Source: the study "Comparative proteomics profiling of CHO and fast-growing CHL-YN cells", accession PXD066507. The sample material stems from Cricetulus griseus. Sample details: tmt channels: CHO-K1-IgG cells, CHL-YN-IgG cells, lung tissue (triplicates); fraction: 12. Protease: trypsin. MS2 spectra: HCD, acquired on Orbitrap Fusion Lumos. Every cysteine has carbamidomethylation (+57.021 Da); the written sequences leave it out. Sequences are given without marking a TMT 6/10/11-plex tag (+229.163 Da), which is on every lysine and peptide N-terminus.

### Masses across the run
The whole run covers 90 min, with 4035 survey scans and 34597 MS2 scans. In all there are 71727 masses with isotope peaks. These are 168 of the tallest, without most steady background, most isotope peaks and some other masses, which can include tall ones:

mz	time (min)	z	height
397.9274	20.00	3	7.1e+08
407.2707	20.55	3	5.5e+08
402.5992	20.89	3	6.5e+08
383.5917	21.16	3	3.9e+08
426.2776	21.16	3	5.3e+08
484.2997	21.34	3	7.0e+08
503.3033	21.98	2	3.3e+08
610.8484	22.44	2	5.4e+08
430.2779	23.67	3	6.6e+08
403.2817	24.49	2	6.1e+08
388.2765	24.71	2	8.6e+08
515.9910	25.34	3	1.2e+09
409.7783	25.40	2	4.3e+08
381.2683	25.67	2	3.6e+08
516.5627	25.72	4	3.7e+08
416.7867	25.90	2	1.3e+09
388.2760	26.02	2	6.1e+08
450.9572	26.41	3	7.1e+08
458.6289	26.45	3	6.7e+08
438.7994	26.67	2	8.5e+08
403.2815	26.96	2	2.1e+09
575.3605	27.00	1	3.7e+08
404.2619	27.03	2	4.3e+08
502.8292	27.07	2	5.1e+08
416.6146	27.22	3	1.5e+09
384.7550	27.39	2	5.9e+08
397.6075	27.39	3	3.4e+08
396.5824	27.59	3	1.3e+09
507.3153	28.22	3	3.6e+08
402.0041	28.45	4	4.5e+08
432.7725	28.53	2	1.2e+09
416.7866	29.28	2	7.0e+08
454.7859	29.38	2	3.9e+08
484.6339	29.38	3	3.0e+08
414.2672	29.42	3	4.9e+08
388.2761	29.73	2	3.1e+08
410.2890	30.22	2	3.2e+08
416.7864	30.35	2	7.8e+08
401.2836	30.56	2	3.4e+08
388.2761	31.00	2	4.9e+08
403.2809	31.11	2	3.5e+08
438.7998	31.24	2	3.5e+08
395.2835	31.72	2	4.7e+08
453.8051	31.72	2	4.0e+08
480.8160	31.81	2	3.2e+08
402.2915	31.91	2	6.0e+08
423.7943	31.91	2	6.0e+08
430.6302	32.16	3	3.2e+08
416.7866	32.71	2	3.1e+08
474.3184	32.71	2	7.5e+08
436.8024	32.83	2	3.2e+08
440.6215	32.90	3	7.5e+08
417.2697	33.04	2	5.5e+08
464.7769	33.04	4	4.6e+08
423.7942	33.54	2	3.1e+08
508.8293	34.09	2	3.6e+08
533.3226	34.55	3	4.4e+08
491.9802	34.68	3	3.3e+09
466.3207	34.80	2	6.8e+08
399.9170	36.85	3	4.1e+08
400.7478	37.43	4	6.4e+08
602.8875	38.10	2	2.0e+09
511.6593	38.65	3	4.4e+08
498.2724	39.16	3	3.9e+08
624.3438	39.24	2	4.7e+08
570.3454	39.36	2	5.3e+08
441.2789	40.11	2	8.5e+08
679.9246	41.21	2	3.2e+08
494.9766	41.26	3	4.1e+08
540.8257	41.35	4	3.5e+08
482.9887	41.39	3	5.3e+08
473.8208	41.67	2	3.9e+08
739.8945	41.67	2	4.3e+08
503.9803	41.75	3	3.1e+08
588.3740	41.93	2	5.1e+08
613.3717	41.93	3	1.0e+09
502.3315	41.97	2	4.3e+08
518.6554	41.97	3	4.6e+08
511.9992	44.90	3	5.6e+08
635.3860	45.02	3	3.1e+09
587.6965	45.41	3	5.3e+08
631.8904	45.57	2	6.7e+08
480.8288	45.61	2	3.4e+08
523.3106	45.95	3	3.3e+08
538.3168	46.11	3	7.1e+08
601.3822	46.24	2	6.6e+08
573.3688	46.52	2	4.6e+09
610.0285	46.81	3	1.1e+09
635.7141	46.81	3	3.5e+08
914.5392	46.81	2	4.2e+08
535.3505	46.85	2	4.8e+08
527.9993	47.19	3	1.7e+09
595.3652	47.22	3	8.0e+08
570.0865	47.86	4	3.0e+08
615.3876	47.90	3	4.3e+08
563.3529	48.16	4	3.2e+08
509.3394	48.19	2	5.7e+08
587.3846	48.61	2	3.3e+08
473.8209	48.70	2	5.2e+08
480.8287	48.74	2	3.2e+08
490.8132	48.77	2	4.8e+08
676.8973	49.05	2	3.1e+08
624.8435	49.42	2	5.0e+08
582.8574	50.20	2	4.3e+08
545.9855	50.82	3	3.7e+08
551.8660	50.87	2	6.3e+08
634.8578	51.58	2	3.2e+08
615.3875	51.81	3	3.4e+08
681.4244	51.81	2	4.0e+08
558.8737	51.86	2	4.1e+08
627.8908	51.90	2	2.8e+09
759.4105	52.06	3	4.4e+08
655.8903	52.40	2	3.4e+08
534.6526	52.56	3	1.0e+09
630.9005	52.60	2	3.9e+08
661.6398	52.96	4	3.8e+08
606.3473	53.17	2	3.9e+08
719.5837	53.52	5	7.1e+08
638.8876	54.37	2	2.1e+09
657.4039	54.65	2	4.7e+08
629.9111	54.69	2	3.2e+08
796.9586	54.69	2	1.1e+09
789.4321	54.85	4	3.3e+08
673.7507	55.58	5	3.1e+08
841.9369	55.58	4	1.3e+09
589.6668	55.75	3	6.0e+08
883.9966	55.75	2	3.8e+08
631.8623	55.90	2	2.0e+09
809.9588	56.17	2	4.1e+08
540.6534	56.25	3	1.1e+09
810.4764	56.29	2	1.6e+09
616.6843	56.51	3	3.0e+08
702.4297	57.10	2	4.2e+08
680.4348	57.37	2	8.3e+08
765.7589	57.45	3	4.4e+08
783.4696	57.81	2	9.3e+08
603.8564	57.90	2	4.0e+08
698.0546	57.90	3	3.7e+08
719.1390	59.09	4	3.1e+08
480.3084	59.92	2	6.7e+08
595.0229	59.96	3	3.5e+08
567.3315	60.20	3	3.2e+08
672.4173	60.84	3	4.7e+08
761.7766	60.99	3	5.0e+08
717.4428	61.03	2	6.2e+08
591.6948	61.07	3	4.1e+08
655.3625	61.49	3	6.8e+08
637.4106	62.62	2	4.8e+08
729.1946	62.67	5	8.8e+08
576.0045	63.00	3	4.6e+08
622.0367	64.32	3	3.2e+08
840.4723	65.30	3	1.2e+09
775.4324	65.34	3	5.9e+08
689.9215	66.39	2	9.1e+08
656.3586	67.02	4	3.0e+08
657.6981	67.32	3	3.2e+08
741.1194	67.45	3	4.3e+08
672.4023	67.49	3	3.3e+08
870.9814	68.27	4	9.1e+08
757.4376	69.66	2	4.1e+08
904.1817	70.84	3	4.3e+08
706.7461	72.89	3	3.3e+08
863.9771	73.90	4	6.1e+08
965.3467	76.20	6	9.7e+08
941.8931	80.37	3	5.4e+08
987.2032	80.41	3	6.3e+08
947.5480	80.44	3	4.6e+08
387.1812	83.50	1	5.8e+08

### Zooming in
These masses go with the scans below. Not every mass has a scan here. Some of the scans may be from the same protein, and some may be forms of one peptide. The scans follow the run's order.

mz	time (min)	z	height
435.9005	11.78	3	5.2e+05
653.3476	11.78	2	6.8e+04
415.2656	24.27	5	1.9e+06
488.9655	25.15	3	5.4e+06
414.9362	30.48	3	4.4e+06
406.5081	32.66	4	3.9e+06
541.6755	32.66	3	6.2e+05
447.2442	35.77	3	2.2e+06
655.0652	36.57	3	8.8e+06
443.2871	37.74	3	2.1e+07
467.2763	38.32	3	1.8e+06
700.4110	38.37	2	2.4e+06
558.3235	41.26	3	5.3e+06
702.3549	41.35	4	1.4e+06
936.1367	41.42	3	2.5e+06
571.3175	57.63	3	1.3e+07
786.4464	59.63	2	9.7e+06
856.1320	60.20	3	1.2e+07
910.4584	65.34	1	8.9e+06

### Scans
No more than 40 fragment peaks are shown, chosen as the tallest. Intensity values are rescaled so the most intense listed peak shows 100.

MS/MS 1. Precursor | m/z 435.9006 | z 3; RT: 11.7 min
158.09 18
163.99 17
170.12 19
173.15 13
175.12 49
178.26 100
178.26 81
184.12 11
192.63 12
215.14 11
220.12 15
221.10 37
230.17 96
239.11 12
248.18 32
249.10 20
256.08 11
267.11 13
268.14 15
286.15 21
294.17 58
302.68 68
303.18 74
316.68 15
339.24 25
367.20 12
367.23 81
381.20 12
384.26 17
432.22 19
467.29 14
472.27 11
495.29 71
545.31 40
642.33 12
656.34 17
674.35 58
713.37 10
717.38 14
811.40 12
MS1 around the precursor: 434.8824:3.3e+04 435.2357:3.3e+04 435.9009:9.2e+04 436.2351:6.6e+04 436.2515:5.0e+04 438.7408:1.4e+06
Likeliest peptide: HQHELEQR
How sure: 0.99
Fragment annotation: [(158.09, "y1-NH3"), (175.12, "y1"), (184.12, "b1^2"), (230.17, "tag ion"), (239.11, "int(HE-CO)"), (249.10, "int(HE-H2O)"), (267.11, "int(HE)"), (286.15, "y2-NH3"), (303.18, "y2"), (316.68, "b3^2"), (339.24, "a1"), (367.23, "b1"), (381.20, "b4^2"), (432.22, "y3"), (467.29, "a2"), (495.29, "b2"), (545.31, "y4"), (656.34, "y5-H2O"), (674.35, "y5"), (811.40, "y6")]

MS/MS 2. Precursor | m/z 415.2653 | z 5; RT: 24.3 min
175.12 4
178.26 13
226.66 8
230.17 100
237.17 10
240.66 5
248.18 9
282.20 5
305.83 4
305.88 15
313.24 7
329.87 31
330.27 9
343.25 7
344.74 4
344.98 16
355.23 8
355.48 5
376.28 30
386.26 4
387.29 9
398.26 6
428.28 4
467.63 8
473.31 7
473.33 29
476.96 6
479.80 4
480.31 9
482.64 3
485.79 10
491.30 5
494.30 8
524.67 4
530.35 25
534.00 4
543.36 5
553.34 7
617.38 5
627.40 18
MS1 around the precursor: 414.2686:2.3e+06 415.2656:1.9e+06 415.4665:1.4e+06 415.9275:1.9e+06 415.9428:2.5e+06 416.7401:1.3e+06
Likeliest peptide: KREDTKPGPK
How sure: 0.99
Fragment annotation: [(230.17, "tag ion"), (237.17, "y2^2"), (329.87, "b4^3"), (376.28, "y1"), (428.28, "b3-NH3^2"), (473.33, "y2"), (482.64, "b6^3"), (485.79, "b4-NH3^2"), (494.30, "b4^2"), (530.35, "y3"), (534.00, "b8^3"), (543.36, "y6^2"), (627.40, "y4")]

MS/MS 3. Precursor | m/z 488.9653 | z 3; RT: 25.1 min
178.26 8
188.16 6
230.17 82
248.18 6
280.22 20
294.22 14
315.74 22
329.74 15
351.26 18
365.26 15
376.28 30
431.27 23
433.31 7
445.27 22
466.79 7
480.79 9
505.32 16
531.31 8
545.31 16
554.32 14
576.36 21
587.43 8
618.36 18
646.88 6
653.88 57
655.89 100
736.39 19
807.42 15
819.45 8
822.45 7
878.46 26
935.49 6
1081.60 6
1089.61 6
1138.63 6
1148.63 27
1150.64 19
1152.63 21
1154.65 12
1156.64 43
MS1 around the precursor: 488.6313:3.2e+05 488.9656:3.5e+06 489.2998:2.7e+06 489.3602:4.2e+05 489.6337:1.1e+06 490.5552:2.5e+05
Likeliest peptide: KAACAEK
How sure: 0.99
Fragment annotation: [(230.17, "tag ion"), (294.22, "b1^2"), (329.74, "b2^2"), (365.26, "b3^2"), (376.28, "y1"), (445.27, "b4^2"), (480.79, "b5^2"), (505.32, "y2"), (545.31, "b6^2"), (576.36, "y3"), (587.43, "b1"), (736.39, "y4"), (807.42, "y5"), (878.46, "y6"), (1089.61, "b6")]

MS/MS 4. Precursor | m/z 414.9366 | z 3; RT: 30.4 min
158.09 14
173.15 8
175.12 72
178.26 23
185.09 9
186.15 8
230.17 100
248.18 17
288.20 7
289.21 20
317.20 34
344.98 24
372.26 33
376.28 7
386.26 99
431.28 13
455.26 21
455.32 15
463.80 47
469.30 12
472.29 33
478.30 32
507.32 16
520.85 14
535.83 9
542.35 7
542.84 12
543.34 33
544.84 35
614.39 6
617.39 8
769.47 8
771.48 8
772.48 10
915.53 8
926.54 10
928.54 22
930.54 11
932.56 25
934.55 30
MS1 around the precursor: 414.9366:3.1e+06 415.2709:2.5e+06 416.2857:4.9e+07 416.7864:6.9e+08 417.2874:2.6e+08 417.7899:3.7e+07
Likeliest peptide: SPKPSLR
How sure: 0.95
Fragment annotation: [(158.09, "y1-NH3"), (175.12, "y1"), (185.09, "int(PS)"), (230.17, "tag ion"), (288.20, "y2"), (289.21, "a1"), (317.20, "b1"), (386.26, "b3^2"), (455.26, "y4-NH3"), (455.32, "int(PK)"), (463.80, "y6^2"), (469.30, "b5-H2O^2"), (472.29, "y4"), (478.30, "b5^2"), (542.35, "int(KPS)")]

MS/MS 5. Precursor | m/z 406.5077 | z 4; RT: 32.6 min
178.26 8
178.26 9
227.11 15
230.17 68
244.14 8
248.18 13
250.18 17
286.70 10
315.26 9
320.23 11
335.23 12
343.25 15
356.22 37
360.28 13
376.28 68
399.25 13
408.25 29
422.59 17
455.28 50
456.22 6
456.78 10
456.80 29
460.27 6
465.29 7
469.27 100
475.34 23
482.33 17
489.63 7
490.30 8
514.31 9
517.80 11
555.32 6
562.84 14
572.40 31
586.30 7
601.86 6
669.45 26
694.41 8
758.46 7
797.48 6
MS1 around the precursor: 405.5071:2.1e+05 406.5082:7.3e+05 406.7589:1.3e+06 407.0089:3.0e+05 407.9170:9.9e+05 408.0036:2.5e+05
Likeliest peptide: LRPDSRPPVK
How sure: 0.99
Fragment annotation: [(230.17, "tag ion"), (244.14, "int(SR)"), (250.18, "b2^2"), (286.70, "y3^2"), (315.26, "a1"), (335.23, "y4^2"), (343.25, "b1"), (356.22, "b4^2"), (376.28, "y1"), (456.22, "int(RPDS)"), (456.80, "y6^2"), (469.27, "b6-NH3^2"), (475.34, "y2"), (482.33, "b2-NH3"), (514.31, "y7^2"), (517.80, "b7-NH3^2"), (562.84, "y8^2"), (572.40, "y3"), (669.45, "y4"), (694.41, "b4-NH3")]

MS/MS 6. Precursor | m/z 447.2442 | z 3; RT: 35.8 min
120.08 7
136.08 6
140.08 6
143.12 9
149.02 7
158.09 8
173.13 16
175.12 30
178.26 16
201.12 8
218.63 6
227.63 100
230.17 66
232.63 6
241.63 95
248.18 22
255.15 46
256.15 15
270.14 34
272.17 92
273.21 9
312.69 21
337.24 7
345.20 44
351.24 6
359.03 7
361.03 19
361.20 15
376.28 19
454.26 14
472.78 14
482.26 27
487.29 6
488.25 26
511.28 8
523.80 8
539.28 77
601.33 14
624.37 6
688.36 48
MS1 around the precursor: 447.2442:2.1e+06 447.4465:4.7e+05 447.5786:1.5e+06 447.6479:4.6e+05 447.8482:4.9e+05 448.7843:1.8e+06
Likeliest peptide: DHGISLSEPR
How sure: 0.99
Fragment annotation: [(158.09, "y1-NH3"), (173.13, "int(IS-CO)"), (175.12, "y1"), (201.12, "int(IS)"), (230.17, "tag ion"), (232.63, "b2-H2O^2"), (241.63, "b2^2"), (255.15, "y2-NH3"), (270.14, "b3^2"), (272.17, "y2"), (345.20, "b1"), (361.20, "b5-H2O^2"), (454.26, "a2"), (482.26, "b2"), (488.25, "y4"), (511.28, "a3"), (539.28, "b3"), (601.33, "y5"), (688.36, "y6")]

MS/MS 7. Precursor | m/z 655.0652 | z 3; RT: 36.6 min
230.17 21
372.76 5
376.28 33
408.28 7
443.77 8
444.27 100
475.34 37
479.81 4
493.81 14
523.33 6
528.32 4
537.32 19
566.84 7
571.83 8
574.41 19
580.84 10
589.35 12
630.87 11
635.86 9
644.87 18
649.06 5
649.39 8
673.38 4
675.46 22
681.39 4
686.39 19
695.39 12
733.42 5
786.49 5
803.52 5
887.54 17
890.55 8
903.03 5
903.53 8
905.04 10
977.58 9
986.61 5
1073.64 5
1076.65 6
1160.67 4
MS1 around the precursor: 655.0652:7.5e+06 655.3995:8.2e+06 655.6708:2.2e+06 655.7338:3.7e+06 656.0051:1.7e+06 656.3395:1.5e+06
Likeliest peptide: KNADVSSQTVVK
How sure: 0.99
Fragment annotation: [(230.17, "tag ion"), (376.28, "y1"), (444.27, "b4^2"), (475.34, "y2"), (493.81, "b5^2"), (528.32, "b6-H2O^2"), (537.32, "b6^2"), (571.83, "b7-H2O^2"), (574.41, "y3"), (580.84, "b7^2"), (635.86, "b8-H2O^2"), (644.87, "b8^2"), (649.06, "p-H2O^3"), (649.39, "p-NH3^3"), (675.46, "y4"), (686.39, "b9-H2O^2"), (695.39, "b9^2"), (786.49, "y5-NH3"), (803.52, "y5"), (887.54, "b4"), (890.55, "y6"), (977.58, "y7"), (986.61, "b5"), (1073.64, "b6"), (1076.65, "y8"), (1160.67, "b7")]

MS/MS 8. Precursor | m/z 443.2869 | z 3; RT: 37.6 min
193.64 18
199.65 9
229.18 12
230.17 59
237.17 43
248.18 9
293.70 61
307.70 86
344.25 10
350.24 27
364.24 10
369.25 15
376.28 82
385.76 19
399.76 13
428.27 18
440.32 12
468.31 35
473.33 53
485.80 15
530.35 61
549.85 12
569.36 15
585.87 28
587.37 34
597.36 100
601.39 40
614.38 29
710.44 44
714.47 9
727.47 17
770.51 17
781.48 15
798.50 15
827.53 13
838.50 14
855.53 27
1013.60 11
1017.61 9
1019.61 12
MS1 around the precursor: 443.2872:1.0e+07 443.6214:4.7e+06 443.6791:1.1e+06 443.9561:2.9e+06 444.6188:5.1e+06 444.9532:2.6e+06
Likeliest peptide: RVELAGPK
How sure: 0.99
Fragment annotation: [(193.64, "b1^2"), (230.17, "tag ion"), (237.17, "y2^2"), (307.70, "b3^2"), (364.24, "b4^2"), (376.28, "y1"), (399.76, "b5^2"), (428.27, "b6^2"), (468.31, "b2-NH3"), (473.33, "y2"), (530.35, "y3"), (597.36, "b3-NH3"), (601.39, "y4"), (614.38, "b3"), (710.44, "b4-NH3"), (714.47, "y5"), (727.47, "b4"), (770.51, "a5"), (781.48, "b5-NH3"), (798.50, "b5"), (827.53, "a6"), (838.50, "b6-NH3"), (855.53, "b6")]

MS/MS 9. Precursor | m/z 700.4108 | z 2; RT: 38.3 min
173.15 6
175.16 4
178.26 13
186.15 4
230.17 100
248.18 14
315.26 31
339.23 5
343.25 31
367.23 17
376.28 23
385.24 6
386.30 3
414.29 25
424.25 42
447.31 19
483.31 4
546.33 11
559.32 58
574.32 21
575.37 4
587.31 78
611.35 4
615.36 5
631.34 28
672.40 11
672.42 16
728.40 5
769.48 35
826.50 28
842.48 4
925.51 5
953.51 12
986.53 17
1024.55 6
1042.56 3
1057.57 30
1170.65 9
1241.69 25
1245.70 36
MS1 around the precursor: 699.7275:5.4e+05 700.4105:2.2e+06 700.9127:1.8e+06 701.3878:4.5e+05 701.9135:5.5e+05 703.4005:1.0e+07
Likeliest peptide: IACGPPQAK
How sure: 0.99
Fragment annotation: [(230.17, "tag ion"), (315.26, "a1"), (343.25, "b1"), (376.28, "y1"), (385.24, "y5^2"), (386.30, "a2"), (414.29, "b2"), (447.31, "y2"), (546.33, "a3"), (574.32, "b3"), (575.37, "y3"), (631.34, "b4"), (672.42, "y4"), (728.40, "b5"), (769.48, "y5"), (826.50, "y6"), (925.51, "a7"), (953.51, "b7"), (986.53, "y7"), (1024.55, "b8"), (1057.57, "y8")]

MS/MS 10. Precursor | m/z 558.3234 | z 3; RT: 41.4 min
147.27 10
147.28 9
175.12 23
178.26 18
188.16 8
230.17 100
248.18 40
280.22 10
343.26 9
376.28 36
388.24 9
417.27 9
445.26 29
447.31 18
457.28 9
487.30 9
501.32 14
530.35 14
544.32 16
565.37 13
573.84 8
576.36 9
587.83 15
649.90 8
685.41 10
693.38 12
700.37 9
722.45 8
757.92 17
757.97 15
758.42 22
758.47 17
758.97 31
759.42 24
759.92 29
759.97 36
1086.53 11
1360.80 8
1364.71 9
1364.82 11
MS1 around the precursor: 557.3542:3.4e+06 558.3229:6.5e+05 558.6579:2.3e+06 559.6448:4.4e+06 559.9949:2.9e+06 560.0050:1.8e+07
Likeliest peptide: KAWENSPNIR
How sure: 0.90
Fragment annotation: [(175.12, "y1"), (230.17, "tag ion"), (487.30, "b4^2"), (544.32, "b5^2"), (587.83, "b6^2"), (693.38, "b8^2"), (700.37, "y6"), (1086.53, "y9")]

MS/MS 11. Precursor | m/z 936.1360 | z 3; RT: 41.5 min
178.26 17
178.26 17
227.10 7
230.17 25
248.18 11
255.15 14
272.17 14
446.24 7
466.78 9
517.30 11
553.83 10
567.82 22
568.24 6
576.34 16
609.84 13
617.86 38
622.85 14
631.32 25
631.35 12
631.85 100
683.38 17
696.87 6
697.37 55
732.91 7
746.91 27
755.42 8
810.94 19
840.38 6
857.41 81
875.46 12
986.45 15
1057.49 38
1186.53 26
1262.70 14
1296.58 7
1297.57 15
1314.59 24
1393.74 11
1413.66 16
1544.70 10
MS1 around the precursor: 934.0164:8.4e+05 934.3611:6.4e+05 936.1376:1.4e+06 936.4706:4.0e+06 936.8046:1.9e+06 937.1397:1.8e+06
Likeliest peptide: SEKETTQMVQEAEPESGSQPR
How sure: 0.99
Fragment annotation: [(227.10, "int(EP)"), (230.17, "tag ion"), (255.15, "y2-NH3"), (272.17, "y2"), (446.24, "b2"), (466.78, "b4^2"), (517.30, "b5^2"), (567.82, "b6^2"), (622.85, "b7-H2O^2"), (631.32, "y6"), (631.85, "b7^2"), (697.37, "b8^2"), (746.91, "b9^2"), (810.94, "b10^2"), (840.38, "y8-NH3"), (857.41, "y8"), (875.46, "b11^2"), (986.45, "y9"), (1057.49, "y10"), (1186.53, "y11"), (1262.70, "b7"), (1296.58, "y12-H2O"), (1297.57, "y12-NH3"), (1314.59, "y12"), (1393.74, "b8"), (1413.66, "y13"), (1544.70, "y14")]

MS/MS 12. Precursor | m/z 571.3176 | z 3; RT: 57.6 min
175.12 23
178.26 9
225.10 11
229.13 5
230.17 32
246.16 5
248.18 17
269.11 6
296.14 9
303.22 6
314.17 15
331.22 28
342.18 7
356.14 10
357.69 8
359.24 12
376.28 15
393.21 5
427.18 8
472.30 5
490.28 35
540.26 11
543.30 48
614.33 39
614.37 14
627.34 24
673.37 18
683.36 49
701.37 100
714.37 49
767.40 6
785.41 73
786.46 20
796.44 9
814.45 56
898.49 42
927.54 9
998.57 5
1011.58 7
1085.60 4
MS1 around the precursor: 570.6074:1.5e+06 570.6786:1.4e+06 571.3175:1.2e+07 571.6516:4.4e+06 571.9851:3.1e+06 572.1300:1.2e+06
Likeliest peptide: TPDASLLASHMLAR
How sure: 0.99
Fragment annotation: [(175.12, "y1"), (225.10, "int(SH)"), (229.13, "y2-NH3"), (230.17, "tag ion"), (246.16, "y2"), (269.11, "int(HM)"), (296.14, "int(ASH)"), (303.22, "a1"), (314.17, "y5^2"), (331.22, "b1"), (356.14, "int(SHM)"), (357.69, "y6^2"), (359.24, "y3"), (393.21, "y7^2"), (427.18, "int(ASHM)"), (490.28, "y4"), (543.30, "b3"), (614.33, "b4"), (627.34, "y5"), (673.37, "a5"), (683.36, "b5-H2O"), (701.37, "b5"), (714.37, "y6"), (767.40, "y7-H2O"), (785.41, "y7"), (786.46, "a6"), (796.44, "b6-H2O"), (814.45, "b6"), (898.49, "y8"), (927.54, "b7"), (998.57, "b8"), (1011.58, "y9"), (1085.60, "b9")]

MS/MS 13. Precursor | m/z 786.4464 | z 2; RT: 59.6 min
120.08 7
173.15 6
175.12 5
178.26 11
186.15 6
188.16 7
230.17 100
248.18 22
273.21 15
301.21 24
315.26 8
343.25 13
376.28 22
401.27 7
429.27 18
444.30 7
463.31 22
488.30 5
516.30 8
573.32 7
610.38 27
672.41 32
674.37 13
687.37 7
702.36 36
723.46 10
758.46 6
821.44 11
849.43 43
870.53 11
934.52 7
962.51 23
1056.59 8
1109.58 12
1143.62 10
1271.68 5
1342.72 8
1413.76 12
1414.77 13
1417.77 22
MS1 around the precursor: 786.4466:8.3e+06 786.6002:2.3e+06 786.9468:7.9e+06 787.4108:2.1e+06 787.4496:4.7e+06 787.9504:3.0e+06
Likeliest peptide: AQSGEFIFSK
How sure: 0.99
Fragment annotation: [(120.08, "imm. F"), (230.17, "tag ion"), (273.21, "a1"), (301.21, "b1"), (376.28, "y1"), (401.27, "a2"), (429.27, "b2"), (463.31, "y2"), (488.30, "a3"), (516.30, "b3"), (573.32, "b4"), (610.38, "y3"), (674.37, "a5"), (702.36, "b5"), (723.46, "y4"), (821.44, "a6"), (849.43, "b6"), (870.53, "y5"), (934.52, "a7"), (962.51, "b7"), (1056.59, "y7"), (1109.58, "b8"), (1143.62, "y8"), (1271.68, "y9")]

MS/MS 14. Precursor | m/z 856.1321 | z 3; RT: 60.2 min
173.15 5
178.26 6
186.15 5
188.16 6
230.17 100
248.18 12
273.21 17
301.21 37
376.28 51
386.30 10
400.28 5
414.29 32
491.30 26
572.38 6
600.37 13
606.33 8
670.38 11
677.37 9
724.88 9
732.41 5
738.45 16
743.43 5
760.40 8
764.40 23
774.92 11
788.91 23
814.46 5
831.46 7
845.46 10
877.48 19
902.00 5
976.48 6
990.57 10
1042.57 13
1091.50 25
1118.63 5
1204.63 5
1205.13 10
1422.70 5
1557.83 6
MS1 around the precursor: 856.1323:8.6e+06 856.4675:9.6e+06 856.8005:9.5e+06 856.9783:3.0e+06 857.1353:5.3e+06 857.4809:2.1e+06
Likeliest peptide: ALWCSEDKQILSADDK
How sure: 0.99
Fragment annotation: [(230.17, "tag ion"), (273.21, "a1"), (301.21, "b1"), (376.28, "y1"), (386.30, "a2"), (414.29, "b2"), (491.30, "y2"), (572.38, "a3"), (600.37, "b3"), (606.33, "y3"), (677.37, "y4"), (724.88, "b8^2"), (732.41, "a4"), (738.45, "y9^2"), (760.40, "b4"), (764.40, "y5"), (788.91, "b9^2"), (845.46, "b10^2"), (877.48, "y6"), (902.00, "b11^2"), (976.48, "b6"), (990.57, "y7"), (1091.50, "b7"), (1118.63, "y8")]

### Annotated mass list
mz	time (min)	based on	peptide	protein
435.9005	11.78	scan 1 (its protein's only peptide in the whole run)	HQHELEQR	Ccdc186 (rests on one peptide)
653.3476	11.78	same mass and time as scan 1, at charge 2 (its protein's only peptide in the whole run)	HQHELEQR	Ccdc186 (rests on one peptide)
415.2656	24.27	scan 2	KREDTKPGPK	Prrc2c
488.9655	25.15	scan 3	KAACAEK	Prrc2c
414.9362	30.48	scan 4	SPKPSLR	Septin9
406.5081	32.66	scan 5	LRPDSRPPVK	Prrc2c
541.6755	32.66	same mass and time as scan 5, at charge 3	LRPDSRPPVK	Prrc2c
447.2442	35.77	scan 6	DHGISLSEPR	Prrc2c
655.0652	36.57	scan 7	KNADVSSQTVVK	Prrc2c
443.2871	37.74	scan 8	RVELAGPK	Septin9
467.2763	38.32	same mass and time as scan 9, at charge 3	IACGPPQAK	Prrc2c
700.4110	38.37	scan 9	IACGPPQAK	Prrc2c
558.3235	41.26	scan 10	KAWENSPNIR	Prrc2c
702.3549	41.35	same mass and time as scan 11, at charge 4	SEKETTQMVQEAEPESGSQPR	Prrc2c
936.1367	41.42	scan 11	SEKETTQMVQEAEPESGSQPR	Prrc2c
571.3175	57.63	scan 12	TPDASLLASHMLAR	Ptgfrn
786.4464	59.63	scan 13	AQSGEFIFSK	Ptgfrn
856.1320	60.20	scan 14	ALWCSEDKQILSADDK	Strap
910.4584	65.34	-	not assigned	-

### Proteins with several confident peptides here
- Scans 2, 3, 5, 6, 7, 9, 10 and 11: 8 peptides of Protein PRRC2C isoform X2 (Prrc2c, A0A9J7JSD1). These scans cover residues 222-230, 479-485, 623-643, 783-792, 1135-1144, 1497-1508, 1611-1620 and 2225-2234 of its 2870 residues.
- Scans 4 and 8: 2 peptides of Septin-9 (Septin9, A0A9J7JUL8). These scans cover residues 107-121 of its 606 residues.
- Scans 12 and 13: 2 peptides of Prostaglandin F2 receptor negative regulator (Ptgfrn, A0A9J7J584). These scans cover residues 475-488 and 639-648 of its 1035 residues.